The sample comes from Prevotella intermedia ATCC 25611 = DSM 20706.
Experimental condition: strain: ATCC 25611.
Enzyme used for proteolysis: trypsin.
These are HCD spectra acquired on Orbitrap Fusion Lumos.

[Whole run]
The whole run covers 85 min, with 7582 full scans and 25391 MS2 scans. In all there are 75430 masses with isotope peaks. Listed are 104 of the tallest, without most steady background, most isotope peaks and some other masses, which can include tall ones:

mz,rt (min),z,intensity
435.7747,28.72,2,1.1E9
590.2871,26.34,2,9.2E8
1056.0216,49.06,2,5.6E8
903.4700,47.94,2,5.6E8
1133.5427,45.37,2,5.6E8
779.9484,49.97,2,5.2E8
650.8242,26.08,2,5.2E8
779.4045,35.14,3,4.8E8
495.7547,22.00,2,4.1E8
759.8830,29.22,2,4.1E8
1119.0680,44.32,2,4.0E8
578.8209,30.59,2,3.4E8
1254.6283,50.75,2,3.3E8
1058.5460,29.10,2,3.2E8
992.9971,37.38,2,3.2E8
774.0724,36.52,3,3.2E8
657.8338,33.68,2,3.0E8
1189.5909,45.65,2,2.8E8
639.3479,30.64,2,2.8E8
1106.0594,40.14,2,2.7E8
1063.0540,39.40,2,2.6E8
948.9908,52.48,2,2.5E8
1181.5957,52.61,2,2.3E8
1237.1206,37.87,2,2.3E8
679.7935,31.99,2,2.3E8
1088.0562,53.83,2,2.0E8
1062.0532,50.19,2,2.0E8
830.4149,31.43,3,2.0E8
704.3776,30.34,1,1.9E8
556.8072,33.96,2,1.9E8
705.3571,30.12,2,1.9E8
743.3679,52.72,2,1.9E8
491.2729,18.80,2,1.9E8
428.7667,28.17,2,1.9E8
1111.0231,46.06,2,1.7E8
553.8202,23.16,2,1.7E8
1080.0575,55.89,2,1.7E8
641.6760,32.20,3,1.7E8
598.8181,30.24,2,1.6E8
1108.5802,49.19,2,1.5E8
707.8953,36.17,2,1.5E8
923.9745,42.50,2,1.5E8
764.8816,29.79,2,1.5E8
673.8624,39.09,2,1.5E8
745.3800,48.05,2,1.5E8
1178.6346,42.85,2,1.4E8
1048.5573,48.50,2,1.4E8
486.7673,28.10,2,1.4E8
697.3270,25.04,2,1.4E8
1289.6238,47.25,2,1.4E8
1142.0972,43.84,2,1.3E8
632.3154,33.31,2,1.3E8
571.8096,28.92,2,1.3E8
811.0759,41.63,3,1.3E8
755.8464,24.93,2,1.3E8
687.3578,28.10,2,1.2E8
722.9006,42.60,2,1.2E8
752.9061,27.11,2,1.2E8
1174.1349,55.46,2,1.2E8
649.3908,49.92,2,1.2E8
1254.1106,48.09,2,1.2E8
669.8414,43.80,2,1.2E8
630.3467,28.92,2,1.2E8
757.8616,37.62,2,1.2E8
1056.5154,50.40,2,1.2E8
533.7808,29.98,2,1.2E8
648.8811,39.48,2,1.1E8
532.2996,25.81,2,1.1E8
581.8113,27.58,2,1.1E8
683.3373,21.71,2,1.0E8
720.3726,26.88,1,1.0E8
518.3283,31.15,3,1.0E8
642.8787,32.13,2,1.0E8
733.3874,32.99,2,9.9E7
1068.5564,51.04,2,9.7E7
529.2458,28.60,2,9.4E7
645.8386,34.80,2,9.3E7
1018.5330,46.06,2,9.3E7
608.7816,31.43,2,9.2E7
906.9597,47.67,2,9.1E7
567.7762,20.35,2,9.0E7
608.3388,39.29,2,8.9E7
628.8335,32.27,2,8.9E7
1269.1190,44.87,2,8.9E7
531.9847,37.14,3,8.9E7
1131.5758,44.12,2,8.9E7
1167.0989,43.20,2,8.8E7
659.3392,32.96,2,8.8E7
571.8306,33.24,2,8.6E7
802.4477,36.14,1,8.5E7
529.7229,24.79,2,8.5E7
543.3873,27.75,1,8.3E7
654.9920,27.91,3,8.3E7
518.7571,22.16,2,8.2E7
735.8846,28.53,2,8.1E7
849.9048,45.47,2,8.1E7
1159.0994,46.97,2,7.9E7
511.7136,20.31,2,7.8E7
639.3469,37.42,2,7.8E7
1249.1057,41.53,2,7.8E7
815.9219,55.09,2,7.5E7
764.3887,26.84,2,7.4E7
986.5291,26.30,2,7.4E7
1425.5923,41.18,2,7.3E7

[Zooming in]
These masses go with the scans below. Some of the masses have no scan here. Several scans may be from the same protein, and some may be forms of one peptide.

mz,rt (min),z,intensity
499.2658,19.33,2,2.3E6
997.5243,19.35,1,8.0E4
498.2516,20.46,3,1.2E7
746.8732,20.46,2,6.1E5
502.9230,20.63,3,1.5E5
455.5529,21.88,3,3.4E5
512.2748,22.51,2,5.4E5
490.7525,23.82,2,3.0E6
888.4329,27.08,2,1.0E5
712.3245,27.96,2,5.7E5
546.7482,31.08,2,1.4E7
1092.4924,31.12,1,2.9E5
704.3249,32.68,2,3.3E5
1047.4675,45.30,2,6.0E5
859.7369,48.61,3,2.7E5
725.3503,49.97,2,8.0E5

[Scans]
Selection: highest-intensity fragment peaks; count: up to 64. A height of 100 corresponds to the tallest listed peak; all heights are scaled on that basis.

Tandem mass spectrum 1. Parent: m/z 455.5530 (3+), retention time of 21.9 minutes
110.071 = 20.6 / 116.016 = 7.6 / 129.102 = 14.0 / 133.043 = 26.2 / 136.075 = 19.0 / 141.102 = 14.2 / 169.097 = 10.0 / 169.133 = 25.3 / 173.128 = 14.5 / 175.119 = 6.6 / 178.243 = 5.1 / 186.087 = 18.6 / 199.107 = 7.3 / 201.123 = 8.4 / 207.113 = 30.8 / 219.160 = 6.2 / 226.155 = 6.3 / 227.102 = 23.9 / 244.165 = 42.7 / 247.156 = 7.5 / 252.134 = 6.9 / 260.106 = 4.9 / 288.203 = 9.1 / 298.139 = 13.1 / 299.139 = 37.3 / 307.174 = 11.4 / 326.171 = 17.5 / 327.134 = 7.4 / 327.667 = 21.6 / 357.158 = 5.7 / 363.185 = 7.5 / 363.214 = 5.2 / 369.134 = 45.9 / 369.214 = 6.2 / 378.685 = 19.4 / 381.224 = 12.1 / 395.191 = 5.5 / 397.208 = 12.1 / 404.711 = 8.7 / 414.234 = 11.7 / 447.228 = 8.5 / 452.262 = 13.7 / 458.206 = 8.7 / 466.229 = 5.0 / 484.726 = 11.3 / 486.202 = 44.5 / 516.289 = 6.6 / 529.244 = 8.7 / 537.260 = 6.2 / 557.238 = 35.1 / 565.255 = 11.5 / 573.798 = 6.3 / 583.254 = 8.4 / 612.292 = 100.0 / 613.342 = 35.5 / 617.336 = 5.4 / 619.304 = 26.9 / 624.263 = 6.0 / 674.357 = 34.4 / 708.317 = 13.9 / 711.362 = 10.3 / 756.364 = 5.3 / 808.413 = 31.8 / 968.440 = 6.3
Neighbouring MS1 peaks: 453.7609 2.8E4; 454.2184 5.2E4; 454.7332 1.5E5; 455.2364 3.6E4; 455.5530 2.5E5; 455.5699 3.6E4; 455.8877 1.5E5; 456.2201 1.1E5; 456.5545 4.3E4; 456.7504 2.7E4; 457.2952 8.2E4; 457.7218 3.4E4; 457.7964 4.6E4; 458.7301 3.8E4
Marked peaks:
* 110.071 = immonium H
* 129.102 = y1-H2O+
* 133.043 = immonium C(cam)
* 141.102 = a2+
* 169.097 = b2+
* 226.155 = y2-H2O+
* 244.165 = y2+
* 298.139 = b3+
* 326.171 = internal PEV
* 357.158 = internal VC[Carbamidomethyl]P
* 363.214 = y3-H2O+
* 369.134 = internal C[Carbamidomethyl]AH
* 369.214 = a4+
* 381.224 = y3+
* 397.208 = b4+
* 404.711 = y7++
* 452.262 = y4+
* 484.726 = y8++
* 486.202 = internal PEVC[Carbamidomethyl]
* 529.244 = a5+
* 557.238 = b5+
* 565.255 = internal PVC[Carbamidomethyl]AH
* 583.254 = internal PEVC[Carbamidomethyl]P
* 612.292 = y5+
* 711.362 = y6+
* 808.413 = y7+
* 968.440 = y8+
Peptide candidates:
#1 APEVC[Carbamidomethyl]PVC[Carbamidomethyl]AHPK, confident
Source protein: Rubrerythrin (CTM50_02635, A0A2D3N9H1)

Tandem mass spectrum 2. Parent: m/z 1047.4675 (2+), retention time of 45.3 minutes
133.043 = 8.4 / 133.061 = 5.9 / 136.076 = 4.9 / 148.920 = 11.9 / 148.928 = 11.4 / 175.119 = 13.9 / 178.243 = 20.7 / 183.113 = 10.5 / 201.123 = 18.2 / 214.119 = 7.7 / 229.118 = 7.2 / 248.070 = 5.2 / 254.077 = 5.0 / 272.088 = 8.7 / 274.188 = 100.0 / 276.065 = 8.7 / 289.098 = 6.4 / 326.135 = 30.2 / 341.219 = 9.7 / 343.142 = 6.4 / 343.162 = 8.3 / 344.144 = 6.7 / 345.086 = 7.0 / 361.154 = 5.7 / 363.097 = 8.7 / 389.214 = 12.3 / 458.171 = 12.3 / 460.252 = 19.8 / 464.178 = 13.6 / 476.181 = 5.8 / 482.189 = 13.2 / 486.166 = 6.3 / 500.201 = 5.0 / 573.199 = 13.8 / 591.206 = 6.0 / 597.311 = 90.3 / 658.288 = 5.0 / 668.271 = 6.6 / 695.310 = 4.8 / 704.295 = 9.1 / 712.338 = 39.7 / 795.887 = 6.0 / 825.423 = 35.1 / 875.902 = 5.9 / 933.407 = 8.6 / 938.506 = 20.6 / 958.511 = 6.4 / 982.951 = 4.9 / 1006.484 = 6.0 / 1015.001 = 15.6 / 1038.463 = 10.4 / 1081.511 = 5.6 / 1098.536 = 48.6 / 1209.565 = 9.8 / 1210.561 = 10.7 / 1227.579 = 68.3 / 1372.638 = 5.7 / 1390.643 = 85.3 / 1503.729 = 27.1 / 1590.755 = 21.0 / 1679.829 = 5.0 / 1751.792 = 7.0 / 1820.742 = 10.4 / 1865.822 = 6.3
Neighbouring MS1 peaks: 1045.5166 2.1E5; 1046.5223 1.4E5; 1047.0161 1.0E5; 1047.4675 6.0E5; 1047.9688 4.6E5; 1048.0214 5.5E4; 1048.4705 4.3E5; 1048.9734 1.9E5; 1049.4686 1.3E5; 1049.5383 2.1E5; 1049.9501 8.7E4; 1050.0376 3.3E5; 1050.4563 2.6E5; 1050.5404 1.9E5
Marked peaks:
* 133.043 = immonium C(cam)
* 136.076 = immonium Y
* 175.119 = y1+
* 201.123 = a2+
* 229.118 = b2+
* 248.070 = internal C[Carbamidomethyl]S
* 274.188 = y2+
* 276.065 = internal DC[Carbamidomethyl]
* 326.135 = b3-H2O+
* 343.142 = internal C[Carbamidomethyl]SL-H2O
* 344.144 = b3+
* 345.086 = internal DC[Carbamidomethyl]S-H2O
* 361.154 = internal C[Carbamidomethyl]SL
* 363.097 = internal DC[Carbamidomethyl]S
* 389.214 = y3+
* 460.252 = y4+
* 476.181 = internal DC[Carbamidomethyl]SL
* 486.166 = b4-H2O+
* 573.199 = b5-H2O+
* 591.206 = b5+
* 597.311 = y5+
* 695.310 = y6-NH3+
* 704.295 = b6+
* 712.338 = y6+
* 795.887 = y13++
* 825.423 = y7+
* 875.902 = y14++
* 933.407 = y15++
* 938.506 = y8+
* 982.951 = y16++
* 1038.463 = precursor-H2O++
* 1081.511 = y9-NH3+
* 1098.536 = y9+
* 1209.565 = y10-H2O+
* 1210.561 = y10-NH3+
* 1227.579 = y10+
* 1372.638 = y11-H2O+
* 1390.643 = y11+
* 1503.729 = y12+
* 1590.755 = y13+
* 1820.742 = b15+
* 1865.822 = y15+
Peptide candidates:
#1 EVDC[Carbamidomethyl]SLYEC[Carbamidomethyl]IIDHADVR, confident
Source protein: ParA family protein (CLI71_03715, A0A246EV49)

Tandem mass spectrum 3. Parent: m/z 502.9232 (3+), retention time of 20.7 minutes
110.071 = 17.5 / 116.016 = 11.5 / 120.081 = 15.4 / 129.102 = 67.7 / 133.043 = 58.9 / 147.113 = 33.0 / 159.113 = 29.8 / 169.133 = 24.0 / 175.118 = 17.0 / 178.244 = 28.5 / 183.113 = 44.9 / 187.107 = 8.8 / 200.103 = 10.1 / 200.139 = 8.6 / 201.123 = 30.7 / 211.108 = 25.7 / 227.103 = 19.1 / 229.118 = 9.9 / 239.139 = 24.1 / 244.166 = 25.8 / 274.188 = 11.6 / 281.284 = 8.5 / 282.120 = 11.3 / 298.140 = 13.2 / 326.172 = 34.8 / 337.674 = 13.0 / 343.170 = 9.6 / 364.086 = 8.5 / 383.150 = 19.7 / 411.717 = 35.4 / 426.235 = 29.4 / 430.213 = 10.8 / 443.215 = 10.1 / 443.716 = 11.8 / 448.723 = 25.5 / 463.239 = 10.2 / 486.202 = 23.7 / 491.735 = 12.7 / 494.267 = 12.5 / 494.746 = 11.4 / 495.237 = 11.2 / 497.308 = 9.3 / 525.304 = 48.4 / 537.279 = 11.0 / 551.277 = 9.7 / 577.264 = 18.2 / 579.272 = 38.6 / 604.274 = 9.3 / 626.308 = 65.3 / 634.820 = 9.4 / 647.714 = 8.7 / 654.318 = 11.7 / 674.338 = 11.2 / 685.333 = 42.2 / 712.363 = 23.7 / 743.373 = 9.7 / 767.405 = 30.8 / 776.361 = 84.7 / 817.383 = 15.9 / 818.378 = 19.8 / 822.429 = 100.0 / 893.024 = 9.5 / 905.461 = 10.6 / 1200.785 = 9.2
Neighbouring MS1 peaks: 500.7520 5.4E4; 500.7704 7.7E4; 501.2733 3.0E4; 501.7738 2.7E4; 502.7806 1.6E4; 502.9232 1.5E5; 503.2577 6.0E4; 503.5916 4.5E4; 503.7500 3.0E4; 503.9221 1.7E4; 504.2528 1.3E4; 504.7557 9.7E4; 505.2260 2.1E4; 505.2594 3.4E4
Marked peaks:
* 110.071 = immonium H
* 129.102 = y1-H2O+
* 133.043 = immonium C(cam)
* 147.113 = y1+
* 183.113 = b2-NH3+
* 200.139 = b2+
* 244.166 = y2+
* 298.140 = internal APE
* 326.172 = internal PEV
* 343.170 = b6++
* 383.150 = internal C[Propionamide]AH
* 411.717 = y7++
* 426.235 = b4+
* 486.202 = internal PEVC[Carbamidomethyl]
* 491.735 = y8++
* 497.308 = a5+
* 525.304 = b5+
* 579.272 = internal PVC[Propionamide]AH
* 626.308 = y5+
* 654.318 = y11++
* 685.333 = b6+
* 822.429 = y7+
Peptide candidates:
#1 KAPEVC[Carbamidomethyl]PVC[Propionamide]AHPK, leaning
Source protein: Rubrerythrin (CTM50_02635, A0A2D3N9H1), if the peptide is right

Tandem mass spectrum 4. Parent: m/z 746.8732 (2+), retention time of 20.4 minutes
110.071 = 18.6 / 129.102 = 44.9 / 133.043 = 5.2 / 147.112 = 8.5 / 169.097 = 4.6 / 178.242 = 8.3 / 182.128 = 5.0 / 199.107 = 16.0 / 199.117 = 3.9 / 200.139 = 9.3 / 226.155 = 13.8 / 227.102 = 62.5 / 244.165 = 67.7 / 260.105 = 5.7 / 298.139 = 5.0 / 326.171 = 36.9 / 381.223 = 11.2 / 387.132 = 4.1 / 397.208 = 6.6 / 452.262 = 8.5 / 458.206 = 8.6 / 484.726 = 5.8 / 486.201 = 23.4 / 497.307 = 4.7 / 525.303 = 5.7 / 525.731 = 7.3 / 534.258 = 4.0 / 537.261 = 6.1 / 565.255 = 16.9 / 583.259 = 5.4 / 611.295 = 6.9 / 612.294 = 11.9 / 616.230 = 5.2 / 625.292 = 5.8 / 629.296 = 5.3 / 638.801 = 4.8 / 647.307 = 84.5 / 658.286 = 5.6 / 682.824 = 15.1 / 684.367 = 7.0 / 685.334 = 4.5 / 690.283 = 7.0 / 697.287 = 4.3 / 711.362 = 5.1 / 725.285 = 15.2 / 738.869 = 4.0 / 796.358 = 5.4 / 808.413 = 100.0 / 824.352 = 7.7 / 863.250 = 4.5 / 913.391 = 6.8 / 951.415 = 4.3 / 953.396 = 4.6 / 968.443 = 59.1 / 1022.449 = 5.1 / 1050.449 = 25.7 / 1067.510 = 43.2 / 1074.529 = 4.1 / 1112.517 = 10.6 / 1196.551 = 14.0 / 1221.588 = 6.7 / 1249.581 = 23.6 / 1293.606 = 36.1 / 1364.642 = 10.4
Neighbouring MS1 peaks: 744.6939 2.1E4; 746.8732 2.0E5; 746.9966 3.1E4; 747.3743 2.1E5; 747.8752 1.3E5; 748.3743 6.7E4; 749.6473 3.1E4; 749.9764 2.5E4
Relative to scan 1, this peptide measures about 128.09 Da heavier. The peaks in common include that scan's y2+, y3+, y4+, y5+, y6+, y7+, y8+ and y8++. Moved by the same mass: scan 1's b4+ to 525.303 (b5+ here), b5+ to 685.334 (b6+ here).
Marked peaks:
* 110.071 = immonium H
* 129.102 = y1-H2O+
* 133.043 = immonium C(cam)
* 147.112 = y1+
* 169.097 = internal AP
* 182.128 = b2-H2O+
* 199.107 = internal PE-CO
* 200.139 = b2+
* 226.155 = y2-H2O+
* 227.102 = internal PE
* 244.165 = y2+
* 260.105 = internal VC[Carbamidomethyl]
* 298.139 = internal APE
* 326.171 = internal PEV
* 381.223 = y3+
* 397.208 = internal APEV
* 452.262 = y4+
* 484.726 = y8++
* 486.201 = internal PEVC[Carbamidomethyl]
* 497.307 = a5+
* 525.303 = b5+
* 534.258 = y9++
* 565.255 = internal PVC[Carbamidomethyl]AH
* 612.294 = y5+
* 625.292 = b11++
* 647.307 = y11++
* 682.824 = y12++
* 685.334 = b6+
* 711.362 = y6+
* 808.413 = y7+
* 951.415 = y8-NH3+
* 968.443 = y8+
* 1067.510 = y9+
* 1112.517 = b10+
* 1196.551 = y10+
* 1221.588 = a11+
* 1249.581 = b11+
* 1293.606 = y11+
* 1364.642 = y12+
Peptide candidates:
#1 KAPEVC[Carbamidomethyl]PVC[Carbamidomethyl]AHPK, confident
Source protein: Rubrerythrin (CTM50_02635, A0A2D3N9H1)

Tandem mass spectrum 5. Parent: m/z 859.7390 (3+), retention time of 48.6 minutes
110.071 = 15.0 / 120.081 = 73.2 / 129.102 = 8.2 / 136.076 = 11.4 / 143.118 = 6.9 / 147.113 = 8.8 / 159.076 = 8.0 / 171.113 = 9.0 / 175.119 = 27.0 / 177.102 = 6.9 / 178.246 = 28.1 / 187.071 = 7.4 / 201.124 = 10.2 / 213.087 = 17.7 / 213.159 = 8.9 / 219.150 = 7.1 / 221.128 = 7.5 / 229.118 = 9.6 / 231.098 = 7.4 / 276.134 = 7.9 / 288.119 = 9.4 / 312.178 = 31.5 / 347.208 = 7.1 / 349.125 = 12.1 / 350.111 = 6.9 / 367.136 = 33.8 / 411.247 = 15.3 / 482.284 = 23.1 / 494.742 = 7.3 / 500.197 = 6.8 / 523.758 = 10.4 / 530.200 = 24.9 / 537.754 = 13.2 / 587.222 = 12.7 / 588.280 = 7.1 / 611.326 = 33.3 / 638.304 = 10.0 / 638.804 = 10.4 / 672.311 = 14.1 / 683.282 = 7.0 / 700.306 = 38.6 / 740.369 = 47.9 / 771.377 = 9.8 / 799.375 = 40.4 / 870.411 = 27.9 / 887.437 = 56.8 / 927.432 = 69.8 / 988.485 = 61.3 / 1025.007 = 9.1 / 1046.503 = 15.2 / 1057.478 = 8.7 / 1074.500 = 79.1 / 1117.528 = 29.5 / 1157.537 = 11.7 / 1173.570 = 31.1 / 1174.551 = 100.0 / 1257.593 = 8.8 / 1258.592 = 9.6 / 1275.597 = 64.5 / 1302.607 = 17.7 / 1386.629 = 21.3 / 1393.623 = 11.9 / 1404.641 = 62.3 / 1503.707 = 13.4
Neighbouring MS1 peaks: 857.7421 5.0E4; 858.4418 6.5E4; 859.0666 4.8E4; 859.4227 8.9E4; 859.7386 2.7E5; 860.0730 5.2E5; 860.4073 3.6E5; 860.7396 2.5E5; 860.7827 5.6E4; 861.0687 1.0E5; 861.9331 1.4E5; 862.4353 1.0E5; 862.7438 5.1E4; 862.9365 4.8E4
Marked peaks:
* 110.071 = immonium H
* 120.081 = immonium F
* 136.076 = immonium Y
* 143.118 = internal GL-CO
* 159.076 = internal TG
* 171.113 = internal GL
* 175.119 = y1+
* 187.071 = internal GE
* 201.124 = internal VE-CO
* 213.087 = internal ET-H2O
* 213.159 = internal LV
* 229.118 = internal VE
* 231.098 = internal ET
* 276.134 = internal AGF
* 288.119 = internal ETG
* 312.178 = y2+
* 349.125 = b3-H2O+
* 350.111 = b3-NH3+
* 367.136 = b3+
* 411.247 = y3+
* 482.284 = y4+
* 494.742 = y8++
* 530.200 = b4+
* 537.754 = b10++
* 587.222 = b5+
* 611.326 = y5+
* 638.304 = y11++
* 638.804 = y11++ iso1
* 672.311 = a6+
* 683.282 = b6-NH3+
* 700.306 = b6+
* 740.369 = y6+
* 771.377 = a7+
* 799.375 = b7+
* 870.411 = b8+
* 887.437 = y7+
* 927.432 = b9+
* 988.485 = y8+
* 1046.503 = a10+
* 1057.478 = b10-NH3+
* 1074.500 = b10+
* 1117.528 = y9+
* 1173.570 = b11+
* 1174.551 = y10+
* 1257.593 = y11-H2O+
* 1258.592 = y11-H2O+ iso1
* 1275.597 = y11+
* 1302.607 = b12+
* 1386.629 = b13-NH3+
* 1404.641 = y12+
* 1503.707 = y13+
Peptide candidates:
#1 DNHYGLVAGFVETGETFEEAVHR, confident
Source protein: NAD(+) diphosphatase (CTM59_00090, A0A2M8TKY5)

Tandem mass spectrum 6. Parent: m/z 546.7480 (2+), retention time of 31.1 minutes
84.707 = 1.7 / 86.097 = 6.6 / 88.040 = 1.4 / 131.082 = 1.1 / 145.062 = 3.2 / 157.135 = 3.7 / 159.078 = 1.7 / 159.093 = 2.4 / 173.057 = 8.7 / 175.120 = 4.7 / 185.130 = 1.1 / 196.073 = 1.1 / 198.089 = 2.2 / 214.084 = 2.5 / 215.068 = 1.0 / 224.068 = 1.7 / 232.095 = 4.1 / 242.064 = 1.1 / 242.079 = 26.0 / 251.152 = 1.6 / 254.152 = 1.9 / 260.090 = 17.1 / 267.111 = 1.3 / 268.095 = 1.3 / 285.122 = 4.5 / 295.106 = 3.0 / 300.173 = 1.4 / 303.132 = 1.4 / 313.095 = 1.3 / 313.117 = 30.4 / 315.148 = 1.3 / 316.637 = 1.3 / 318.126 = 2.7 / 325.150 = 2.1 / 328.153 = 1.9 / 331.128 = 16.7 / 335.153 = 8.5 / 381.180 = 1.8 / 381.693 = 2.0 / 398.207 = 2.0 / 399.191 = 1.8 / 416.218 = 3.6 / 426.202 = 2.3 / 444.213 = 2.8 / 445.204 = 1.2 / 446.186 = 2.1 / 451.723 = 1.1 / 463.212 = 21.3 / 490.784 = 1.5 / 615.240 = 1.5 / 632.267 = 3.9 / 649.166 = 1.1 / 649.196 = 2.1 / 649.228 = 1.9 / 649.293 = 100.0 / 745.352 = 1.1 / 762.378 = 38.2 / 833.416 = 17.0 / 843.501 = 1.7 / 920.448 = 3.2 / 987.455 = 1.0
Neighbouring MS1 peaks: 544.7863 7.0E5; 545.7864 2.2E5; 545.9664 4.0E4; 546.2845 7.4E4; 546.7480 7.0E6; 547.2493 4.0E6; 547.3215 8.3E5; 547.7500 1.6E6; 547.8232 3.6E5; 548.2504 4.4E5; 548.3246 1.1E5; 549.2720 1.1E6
Marked peaks:
* 86.097 = immonium L/I
* 88.040 = a1+
* 131.082 = internal SA-CO
* 145.062 = a2+
* 157.135 = internal AI-CO
* 159.078 = internal SA
* 159.093 = immonium W
* 173.057 = b2+
* 175.120 = y1+
* 185.130 = internal AI
* 232.095 = a3+
* 242.079 = b3-H2O+
* 260.090 = b3+
* 300.173 = internal IW
* 303.132 = a4+
* 313.117 = b4-H2O+
* 315.148 = internal WQ
* 316.637 = y4-NH3++
* 318.126 = y2-NH3+
* 325.150 = y4++
* 331.128 = b4+
* 335.153 = y2+
* 381.693 = y5++
* 416.218 = a5+
* 426.202 = b5-H2O+
* 444.213 = b5+
* 445.204 = y3-H2O+
* 446.186 = y3-NH3+
* 451.723 = y7-H2O++
* 463.212 = y3+
* 632.267 = y4-NH3+
* 649.293 = y4+
* 745.352 = y5-NH3+
* 762.378 = y5+
* 833.416 = y6+
* 920.448 = y7+
Peptide candidates:
#1 DGSAIWQC[Carbamidomethyl]R, confident
Source protein: Rubrerythrin (CTM50_02635, A0A2D3N9H1)

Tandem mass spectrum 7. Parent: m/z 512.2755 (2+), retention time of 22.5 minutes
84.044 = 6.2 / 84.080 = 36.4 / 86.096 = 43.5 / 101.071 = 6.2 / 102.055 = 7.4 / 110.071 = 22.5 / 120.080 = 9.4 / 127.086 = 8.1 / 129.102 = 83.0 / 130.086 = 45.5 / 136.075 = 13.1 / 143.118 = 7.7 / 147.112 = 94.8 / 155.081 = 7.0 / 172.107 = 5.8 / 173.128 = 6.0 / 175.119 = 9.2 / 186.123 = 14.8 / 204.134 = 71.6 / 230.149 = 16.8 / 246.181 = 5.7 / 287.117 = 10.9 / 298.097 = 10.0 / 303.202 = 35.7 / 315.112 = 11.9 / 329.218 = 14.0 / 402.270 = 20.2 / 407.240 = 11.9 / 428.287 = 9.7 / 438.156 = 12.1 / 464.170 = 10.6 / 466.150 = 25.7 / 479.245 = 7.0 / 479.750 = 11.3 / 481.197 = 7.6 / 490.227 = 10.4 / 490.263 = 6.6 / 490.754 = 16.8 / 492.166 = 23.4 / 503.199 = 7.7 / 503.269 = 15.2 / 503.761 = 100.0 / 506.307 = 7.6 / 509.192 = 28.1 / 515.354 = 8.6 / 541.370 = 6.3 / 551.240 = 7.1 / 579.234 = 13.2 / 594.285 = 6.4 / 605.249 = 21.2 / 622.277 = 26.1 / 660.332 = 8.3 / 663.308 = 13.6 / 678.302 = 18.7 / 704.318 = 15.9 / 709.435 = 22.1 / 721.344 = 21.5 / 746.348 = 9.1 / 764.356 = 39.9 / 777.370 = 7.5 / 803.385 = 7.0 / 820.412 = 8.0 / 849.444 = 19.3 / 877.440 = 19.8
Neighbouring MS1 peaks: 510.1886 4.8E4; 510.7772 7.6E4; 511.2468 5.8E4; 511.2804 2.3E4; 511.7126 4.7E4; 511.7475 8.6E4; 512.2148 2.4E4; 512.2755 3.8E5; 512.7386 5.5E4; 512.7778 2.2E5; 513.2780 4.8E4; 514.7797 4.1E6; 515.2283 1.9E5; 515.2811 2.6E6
Marked peaks:
* 84.044 = immonium Q-NH3
* 84.080 = immonium K-NH3
* 86.096 = immonium L/I
* 101.071 = immonium Q
* 110.071 = immonium H
* 127.086 = a1+
* 129.102 = y1-H2O+
* 130.086 = y1-NH3+
* 147.112 = y1+
* 155.081 = b1+
* 186.123 = y2-H2O+
* 204.134 = y2+
* 287.117 = a2+
* 303.202 = y3+
* 315.112 = b2+
* 402.270 = y4+
* 407.240 = internal GHIV
* 481.197 = a4+
* 492.166 = b4-NH3+
* 503.269 = precursor-H2O++
* 503.761 = precursor-NH3++
* 509.192 = b4+
* 515.354 = y5+
* 594.285 = a5+
* 605.249 = b5-NH3+
* 622.277 = b5+
* 704.318 = b6-NH3+
* 709.435 = y7+
* 721.344 = b6+
* 803.385 = b7-NH3+
* 820.412 = b7+
* 849.444 = a8+
* 877.440 = b8+
Peptide candidates:
#1 [Delta:H(2)C(2)]-QC[Carbamidomethyl]GHIVVGK, leaning
Source protein: Rubrerythrin (CTM50_02635, A0A2D3N9H1), if the peptide is right

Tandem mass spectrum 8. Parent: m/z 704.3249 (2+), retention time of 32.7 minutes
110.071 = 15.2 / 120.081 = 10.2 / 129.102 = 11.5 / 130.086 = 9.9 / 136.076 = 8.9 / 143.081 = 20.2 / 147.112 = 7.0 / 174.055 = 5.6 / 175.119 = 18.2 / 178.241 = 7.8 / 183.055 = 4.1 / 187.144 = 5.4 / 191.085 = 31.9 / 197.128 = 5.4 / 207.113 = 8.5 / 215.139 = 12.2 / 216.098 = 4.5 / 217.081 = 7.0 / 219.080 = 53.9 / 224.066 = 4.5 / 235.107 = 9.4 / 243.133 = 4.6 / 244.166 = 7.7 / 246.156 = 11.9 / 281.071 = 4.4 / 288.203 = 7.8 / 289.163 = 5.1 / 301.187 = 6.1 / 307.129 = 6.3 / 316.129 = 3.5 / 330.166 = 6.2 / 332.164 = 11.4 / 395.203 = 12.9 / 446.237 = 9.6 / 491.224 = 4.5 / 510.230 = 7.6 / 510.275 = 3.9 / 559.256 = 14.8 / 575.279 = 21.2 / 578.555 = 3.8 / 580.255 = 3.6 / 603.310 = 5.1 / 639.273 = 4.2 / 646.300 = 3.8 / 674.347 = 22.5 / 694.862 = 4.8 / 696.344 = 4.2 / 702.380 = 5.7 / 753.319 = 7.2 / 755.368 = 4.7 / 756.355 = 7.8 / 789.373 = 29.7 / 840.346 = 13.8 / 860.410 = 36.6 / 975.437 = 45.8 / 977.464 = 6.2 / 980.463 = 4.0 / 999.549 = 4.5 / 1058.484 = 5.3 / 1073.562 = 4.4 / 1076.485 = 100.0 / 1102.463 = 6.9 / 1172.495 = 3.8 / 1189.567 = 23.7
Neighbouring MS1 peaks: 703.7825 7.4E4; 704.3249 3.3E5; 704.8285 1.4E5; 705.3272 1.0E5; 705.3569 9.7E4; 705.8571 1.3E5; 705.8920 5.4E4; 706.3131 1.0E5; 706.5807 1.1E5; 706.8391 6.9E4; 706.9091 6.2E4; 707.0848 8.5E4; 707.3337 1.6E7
Marked peaks:
* 175.119 = y1+
* 187.144 = internal IT-CO
* 191.085 = a2+
* 197.128 = internal IT-H2O
* 215.139 = internal IT
* 217.081 = internal TD
* 219.080 = b2+
* 246.156 = y2+
* 330.166 = internal ITD
* 332.164 = b3+
* 446.237 = y4+
* 575.279 = y5+
* 674.347 = y6+
* 789.373 = y7+
* 860.410 = y8+
* 975.437 = y9+
* 1058.484 = y10-H2O+
* 1076.485 = y10+
* 1189.567 = y11+
Peptide candidates:
#1 SMITDADVEAEAR, confident
Source protein: Peptidylprolyl isomerase (CTM53_03500, A0A2A6EPW9)

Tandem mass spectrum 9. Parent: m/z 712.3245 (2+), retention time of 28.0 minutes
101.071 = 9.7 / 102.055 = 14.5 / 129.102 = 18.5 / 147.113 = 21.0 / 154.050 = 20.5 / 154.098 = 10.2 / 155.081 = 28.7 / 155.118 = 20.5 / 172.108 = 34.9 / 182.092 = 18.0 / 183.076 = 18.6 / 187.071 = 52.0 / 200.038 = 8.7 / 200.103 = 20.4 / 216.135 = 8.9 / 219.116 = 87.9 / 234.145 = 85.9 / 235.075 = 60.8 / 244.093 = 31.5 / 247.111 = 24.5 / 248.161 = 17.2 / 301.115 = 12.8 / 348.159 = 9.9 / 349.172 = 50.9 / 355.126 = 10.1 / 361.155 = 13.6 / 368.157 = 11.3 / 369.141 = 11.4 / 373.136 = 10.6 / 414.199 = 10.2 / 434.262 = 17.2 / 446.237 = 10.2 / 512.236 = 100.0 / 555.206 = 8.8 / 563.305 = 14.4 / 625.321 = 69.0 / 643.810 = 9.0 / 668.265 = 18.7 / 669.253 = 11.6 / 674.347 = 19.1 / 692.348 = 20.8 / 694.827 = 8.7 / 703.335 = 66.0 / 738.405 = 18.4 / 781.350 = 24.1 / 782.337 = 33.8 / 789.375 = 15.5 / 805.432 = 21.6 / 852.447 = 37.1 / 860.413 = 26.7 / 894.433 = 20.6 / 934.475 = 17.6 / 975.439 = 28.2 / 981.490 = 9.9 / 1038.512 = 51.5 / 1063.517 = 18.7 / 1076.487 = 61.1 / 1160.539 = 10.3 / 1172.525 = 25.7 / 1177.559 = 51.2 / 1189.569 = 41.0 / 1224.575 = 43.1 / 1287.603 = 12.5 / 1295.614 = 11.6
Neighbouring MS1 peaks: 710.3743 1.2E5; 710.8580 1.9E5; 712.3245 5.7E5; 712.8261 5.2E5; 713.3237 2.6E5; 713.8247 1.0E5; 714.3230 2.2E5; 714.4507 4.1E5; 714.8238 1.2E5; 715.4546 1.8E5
Relative to scan 8, this peptide measures about 16.00 Da heavier. Recurring here: scan 8's y4+, y6+, y7+, y8+, y9+, y10+ and y11+. Moved by the same mass: that scan's b2+ to 235.075, b3+ to 348.159.
Marked peaks:
* 102.055 = immonium E
* 235.075 = b2+
* 348.159 = b3+
* 446.237 = y4+
* 674.347 = y6+
* 789.375 = y7+
* 860.413 = y8+
* 975.439 = y9+
* 1076.487 = y10+
* 1189.569 = y11+
Peptide candidates:
#1 SM[Oxidation]ITDADVEAEAR, confident
Source protein: Peptidylprolyl isomerase (CTM53_03500, A0A2A6EPW9)

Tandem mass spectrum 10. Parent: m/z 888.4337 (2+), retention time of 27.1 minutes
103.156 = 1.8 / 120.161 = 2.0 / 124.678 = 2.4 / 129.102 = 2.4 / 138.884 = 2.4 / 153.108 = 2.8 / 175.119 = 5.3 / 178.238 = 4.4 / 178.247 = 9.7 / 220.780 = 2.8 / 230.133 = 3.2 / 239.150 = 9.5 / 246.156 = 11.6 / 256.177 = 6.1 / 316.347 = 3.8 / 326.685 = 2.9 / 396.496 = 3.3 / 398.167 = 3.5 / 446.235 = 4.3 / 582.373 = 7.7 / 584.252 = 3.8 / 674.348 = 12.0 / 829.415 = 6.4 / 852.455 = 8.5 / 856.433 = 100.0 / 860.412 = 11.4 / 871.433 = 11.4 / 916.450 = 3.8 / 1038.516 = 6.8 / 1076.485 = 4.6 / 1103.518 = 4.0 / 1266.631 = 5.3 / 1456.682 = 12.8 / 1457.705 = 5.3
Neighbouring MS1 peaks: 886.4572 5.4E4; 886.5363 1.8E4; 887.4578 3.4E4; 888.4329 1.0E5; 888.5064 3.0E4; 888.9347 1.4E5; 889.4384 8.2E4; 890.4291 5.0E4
Against scan 9, the neutral mass is about 352.22 Da heavier. The peaks in common include that scan's y4+, y6+, y8+ and y10+.
Marked peaks:
* 175.119 = y1+
* 239.150 = b2-NH3+
* 246.156 = y2+
* 256.177 = b2+
* 446.235 = y4+
* 674.348 = y6+
* 852.455 = b8-CH4SO+
* 856.433 = precursor-CH4SO++
* 860.412 = y8+
* 916.450 = b8+
* 1038.516 = b10-CH4SO+
* 1076.485 = y10+
* 1266.631 = b12-CH4SO+
* 1456.682 = y14-CH4SO+
Peptide candidates:
#1 VRPSM[Oxidation]ITDADVEAEAR, fairly confident
Source protein: Peptidylprolyl isomerase (CTM53_03500, A0A2A6EPW9)

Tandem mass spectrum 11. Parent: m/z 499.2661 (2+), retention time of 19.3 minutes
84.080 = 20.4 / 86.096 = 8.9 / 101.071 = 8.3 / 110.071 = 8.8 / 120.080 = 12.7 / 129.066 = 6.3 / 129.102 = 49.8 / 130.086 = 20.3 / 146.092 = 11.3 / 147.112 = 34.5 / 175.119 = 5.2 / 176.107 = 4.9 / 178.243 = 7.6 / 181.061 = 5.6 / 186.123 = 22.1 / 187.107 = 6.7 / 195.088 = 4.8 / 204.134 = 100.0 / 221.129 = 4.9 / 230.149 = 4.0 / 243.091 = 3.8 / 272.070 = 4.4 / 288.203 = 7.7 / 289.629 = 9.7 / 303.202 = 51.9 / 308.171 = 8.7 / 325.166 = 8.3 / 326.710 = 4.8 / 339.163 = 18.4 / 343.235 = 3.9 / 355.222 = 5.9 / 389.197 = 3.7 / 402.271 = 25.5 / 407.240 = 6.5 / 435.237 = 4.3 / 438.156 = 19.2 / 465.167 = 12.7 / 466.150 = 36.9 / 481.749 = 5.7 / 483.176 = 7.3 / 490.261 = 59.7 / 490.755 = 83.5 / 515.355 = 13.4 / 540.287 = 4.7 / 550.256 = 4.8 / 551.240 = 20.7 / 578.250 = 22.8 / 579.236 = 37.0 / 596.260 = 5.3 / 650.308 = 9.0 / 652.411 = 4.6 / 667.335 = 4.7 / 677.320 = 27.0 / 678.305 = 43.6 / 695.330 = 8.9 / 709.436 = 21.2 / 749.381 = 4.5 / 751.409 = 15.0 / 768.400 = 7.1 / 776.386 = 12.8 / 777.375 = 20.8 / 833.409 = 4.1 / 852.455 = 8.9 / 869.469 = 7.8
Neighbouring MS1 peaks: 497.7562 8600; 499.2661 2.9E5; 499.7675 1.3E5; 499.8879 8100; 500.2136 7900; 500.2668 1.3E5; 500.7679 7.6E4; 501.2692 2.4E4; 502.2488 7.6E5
Marked peaks:
* 84.080 = immonium K-NH3
* 86.096 = immonium L/I
* 101.071 = a1+
* 110.071 = immonium H
* 129.102 = y1-H2O+
* 130.086 = y1-NH3+
* 147.112 = y1+
* 186.123 = y2-H2O+
* 187.107 = y2-NH3+
* 195.088 = internal GH
* 204.134 = y2+
* 272.070 = b2-NH3+
* 289.629 = b5-H2O++
* 303.202 = y3+
* 308.171 = internal GHI
* 326.710 = y6++
* 339.163 = b6-H2O++
* 355.222 = y7++
* 402.271 = y4+
* 407.240 = internal GHIV
* 435.237 = y8++
* 465.167 = b4-H2O+
* 466.150 = b4-NH3+
* 483.176 = b4+
* 490.261 = precursor-H2O++
* 490.755 = precursor-NH3++
* 515.355 = y5+
* 578.250 = b5-H2O+
* 579.236 = b5-NH3+
* 596.260 = b5+
* 652.411 = y6+
* 667.335 = a6+
* 677.320 = b6-H2O+
* 678.305 = b6-NH3+
* 695.330 = b6+
* 709.436 = y7+
* 776.386 = b7-H2O+
* 777.375 = b7-NH3+
* 833.409 = b8-H2O+
* 869.469 = y8+
Peptide candidates:
#1 QC[Carbamidomethyl]GHIVVGK, confident
Source protein: Rubrerythrin (CTM50_02635, A0A2D3N9H1)

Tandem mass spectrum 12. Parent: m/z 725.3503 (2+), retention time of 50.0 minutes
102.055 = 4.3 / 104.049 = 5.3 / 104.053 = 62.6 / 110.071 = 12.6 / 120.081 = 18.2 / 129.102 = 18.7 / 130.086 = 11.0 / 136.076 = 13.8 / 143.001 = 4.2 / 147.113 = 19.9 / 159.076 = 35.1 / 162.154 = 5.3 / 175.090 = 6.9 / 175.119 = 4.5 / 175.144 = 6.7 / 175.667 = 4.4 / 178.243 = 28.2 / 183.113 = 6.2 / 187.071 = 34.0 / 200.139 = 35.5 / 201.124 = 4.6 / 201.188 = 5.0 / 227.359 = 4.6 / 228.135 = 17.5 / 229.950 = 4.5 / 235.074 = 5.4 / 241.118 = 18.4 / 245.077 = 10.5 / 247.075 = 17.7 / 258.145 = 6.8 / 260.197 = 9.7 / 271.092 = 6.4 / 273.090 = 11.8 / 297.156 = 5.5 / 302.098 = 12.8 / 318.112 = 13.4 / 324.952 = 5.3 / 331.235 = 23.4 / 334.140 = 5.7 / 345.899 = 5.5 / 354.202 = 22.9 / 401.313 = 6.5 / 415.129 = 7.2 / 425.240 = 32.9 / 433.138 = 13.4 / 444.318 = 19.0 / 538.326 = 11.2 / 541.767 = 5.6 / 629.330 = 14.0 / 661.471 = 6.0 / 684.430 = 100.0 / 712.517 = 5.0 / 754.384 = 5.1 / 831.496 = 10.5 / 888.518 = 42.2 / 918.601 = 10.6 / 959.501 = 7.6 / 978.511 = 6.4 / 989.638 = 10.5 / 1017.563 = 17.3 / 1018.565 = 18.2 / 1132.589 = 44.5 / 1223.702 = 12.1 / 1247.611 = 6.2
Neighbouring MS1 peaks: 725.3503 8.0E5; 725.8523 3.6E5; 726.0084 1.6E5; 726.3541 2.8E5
Marked peaks:
* 102.055 = immonium E
* 104.053 = immonium M
* 120.081 = immonium F
* 129.102 = y1-H2O+
* 130.086 = y1-NH3+
* 147.113 = y1+
* 159.076 = a2+
* 187.071 = b2+
* 241.118 = internal PE[Methyl]
* 245.077 = internal DE
* 247.075 = internal MD
* 260.197 = y2+
* 302.098 = internal DEG
* 318.112 = b3+
* 331.235 = y3+
* 334.140 = internal EGF
* 354.202 = internal PE[Methyl]L
* 415.129 = b4-H2O+
* 425.240 = internal PE[Methyl]LA
* 433.138 = b4+
* 444.318 = y4+
* 538.326 = internal PE[Methyl]LAI
* 684.430 = y6+
* 831.496 = y7+
* 888.518 = y8+
* 1017.563 = y9+
* 1018.565 = y9+ iso1
* 1132.589 = y10+
Peptide candidates:
#1 DAMDEGFPE[Methyl]LAIK, fairly confident
Source protein: Rubrerythrin (CTM50_02635, A0A2D3N9H1)

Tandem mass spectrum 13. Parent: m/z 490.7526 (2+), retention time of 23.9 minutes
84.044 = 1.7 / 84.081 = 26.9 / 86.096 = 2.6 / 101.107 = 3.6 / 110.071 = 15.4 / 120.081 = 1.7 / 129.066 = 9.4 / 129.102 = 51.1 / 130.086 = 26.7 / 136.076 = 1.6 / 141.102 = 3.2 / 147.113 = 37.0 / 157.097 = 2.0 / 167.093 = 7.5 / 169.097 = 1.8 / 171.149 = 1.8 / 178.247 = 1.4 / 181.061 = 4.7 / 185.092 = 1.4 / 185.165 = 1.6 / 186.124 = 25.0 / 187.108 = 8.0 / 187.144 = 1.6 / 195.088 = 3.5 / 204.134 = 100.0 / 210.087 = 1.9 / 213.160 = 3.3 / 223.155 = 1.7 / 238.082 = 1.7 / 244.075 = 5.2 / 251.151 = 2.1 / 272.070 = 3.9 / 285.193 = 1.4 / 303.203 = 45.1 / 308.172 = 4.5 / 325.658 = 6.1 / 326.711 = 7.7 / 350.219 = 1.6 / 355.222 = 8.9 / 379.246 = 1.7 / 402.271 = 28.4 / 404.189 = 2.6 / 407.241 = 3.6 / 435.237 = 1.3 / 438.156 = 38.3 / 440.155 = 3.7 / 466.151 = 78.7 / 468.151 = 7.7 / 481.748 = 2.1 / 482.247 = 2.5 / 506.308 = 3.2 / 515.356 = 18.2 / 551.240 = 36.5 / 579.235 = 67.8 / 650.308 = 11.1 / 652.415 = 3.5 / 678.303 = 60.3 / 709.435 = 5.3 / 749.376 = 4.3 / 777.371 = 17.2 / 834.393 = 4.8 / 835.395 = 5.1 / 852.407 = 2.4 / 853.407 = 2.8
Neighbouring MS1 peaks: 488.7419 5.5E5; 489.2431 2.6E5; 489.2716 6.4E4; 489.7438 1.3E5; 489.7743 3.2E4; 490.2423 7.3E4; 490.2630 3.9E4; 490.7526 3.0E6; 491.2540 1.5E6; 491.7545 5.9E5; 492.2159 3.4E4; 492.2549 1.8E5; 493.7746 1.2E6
Compared with scan 11, the neutral mass is about 17.03 Da lighter. Recurring here: that scan's y3+, y4+, y5+, y6+, y6++, y7+, y7++ and y8++. Moved by the same mass: that scan's b4+ to 466.151, b5+ to 579.235, b6+ to 678.303.
Marked peaks:
* 84.044 = a1+
* 84.081 = immonium K-NH3
* 86.096 = immonium L/I
* 101.107 = immonium K
* 110.071 = immonium H
* 129.102 = y1-H2O+
* 130.086 = y1-NH3+
* 147.113 = y1+
* 157.097 = internal VG
* 167.093 = internal GH-CO
* 185.165 = internal IV-CO
* 186.124 = y2-H2O+
* 187.108 = y2-NH3+
* 195.088 = internal GH
* 204.134 = y2+
* 213.160 = internal IV
* 223.155 = internal HI-CO
* 244.075 = a2+
* 251.151 = internal HI
* 272.070 = b2+
* 285.193 = y3-H2O+
* 303.203 = y3+
* 308.172 = internal GHI
* 326.711 = y6++
* 350.219 = internal HIV
* 355.222 = y7++
* 402.271 = y4+
* 407.241 = internal GHIV
* 435.237 = y8++
* 438.156 = a4+
* 466.151 = b4+
* 481.748 = precursor-H2O++
* 482.247 = precursor-H2O++ iso1
* 515.356 = y5+
* 551.240 = a5+
* 579.235 = b5+
* 650.308 = a6+
* 652.415 = y6+
* 678.303 = b6+
* 709.435 = y7+
* 749.376 = a7+
* 777.371 = b7+
* 834.393 = b8+
* 835.395 = b8+ iso1
Peptide candidates:
#1 [Gln->pyro-Glu]-QC[Carbamidomethyl]GHIVVGK, confident
Source protein: Rubrerythrin (CTM50_02635, A0A2D3N9H1)

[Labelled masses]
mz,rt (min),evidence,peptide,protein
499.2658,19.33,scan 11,QC[Carbamidomethyl]GHIVVGK,Rubrerythrin (A0A2D3N9H1)
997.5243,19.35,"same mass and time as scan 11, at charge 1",QC[Carbamidomethyl]GHIVVGK,Rubrerythrin (A0A2D3N9H1)
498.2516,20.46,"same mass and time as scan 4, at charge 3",KAPEVC[Carbamidomethyl]PVC[Carbamidomethyl]AHPK,Rubrerythrin (A0A2D3N9H1)
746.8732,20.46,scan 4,KAPEVC[Carbamidomethyl]PVC[Carbamidomethyl]AHPK,Rubrerythrin (A0A2D3N9H1)
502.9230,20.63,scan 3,KAPEVC[Carbamidomethyl]PVC[Propionamide]AHPK (uncertain),"Rubrerythrin (A0A2D3N9H1), if the peptide is right"
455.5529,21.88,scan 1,APEVC[Carbamidomethyl]PVC[Carbamidomethyl]AHPK,Rubrerythrin (A0A2D3N9H1)
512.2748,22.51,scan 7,[Delta:H(2)C(2)]-QC[Carbamidomethyl]GHIVVGK (uncertain),"Rubrerythrin (A0A2D3N9H1), if the peptide is right"
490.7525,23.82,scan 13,[Gln->pyro-Glu]-QC[Carbamidomethyl]GHIVVGK,Rubrerythrin (A0A2D3N9H1)
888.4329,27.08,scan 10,VRPSM[Oxidation]ITDADVEAEAR,Peptidylprolyl isomerase (A0A2A6EPW9)
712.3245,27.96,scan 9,SM[Oxidation]ITDADVEAEAR,Peptidylprolyl isomerase (A0A2A6EPW9)
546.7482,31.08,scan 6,DGSAIWQC[Carbamidomethyl]R,Rubrerythrin (A0A2D3N9H1)
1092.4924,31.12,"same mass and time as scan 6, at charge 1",DGSAIWQC[Carbamidomethyl]R,Rubrerythrin (A0A2D3N9H1)
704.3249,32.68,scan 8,SMITDADVEAEAR,Peptidylprolyl isomerase (A0A2A6EPW9)
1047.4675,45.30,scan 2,EVDC[Carbamidomethyl]SLYEC[Carbamidomethyl]IIDHADVR,ParA family protein (A0A246EV49)
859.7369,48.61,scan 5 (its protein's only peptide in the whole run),DNHYGLVAGFVETGETFEEAVHR,NAD(+) diphosphatase (A0A2M8TKY5) (rests on one peptide)
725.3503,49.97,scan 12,DAMDEGFPE[Methyl]LAIK,Rubrerythrin (A0A2D3N9H1)

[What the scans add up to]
- Scans 1, 4, 6, 11, 12 and 13: 5 peptides of Rubrerythrin (CTM50_02635, A0A2D3N9H1). These scans cover residues 134-146 and 177-207 of its 217 residues. Scans 3 and 7 may belong here too.
- Scans 8, 9 and 10: 2 peptides of Peptidylprolyl isomerase (CTM53_03500, A0A2A6EPW9). These scans cover residues 82-97 of its 460 residues.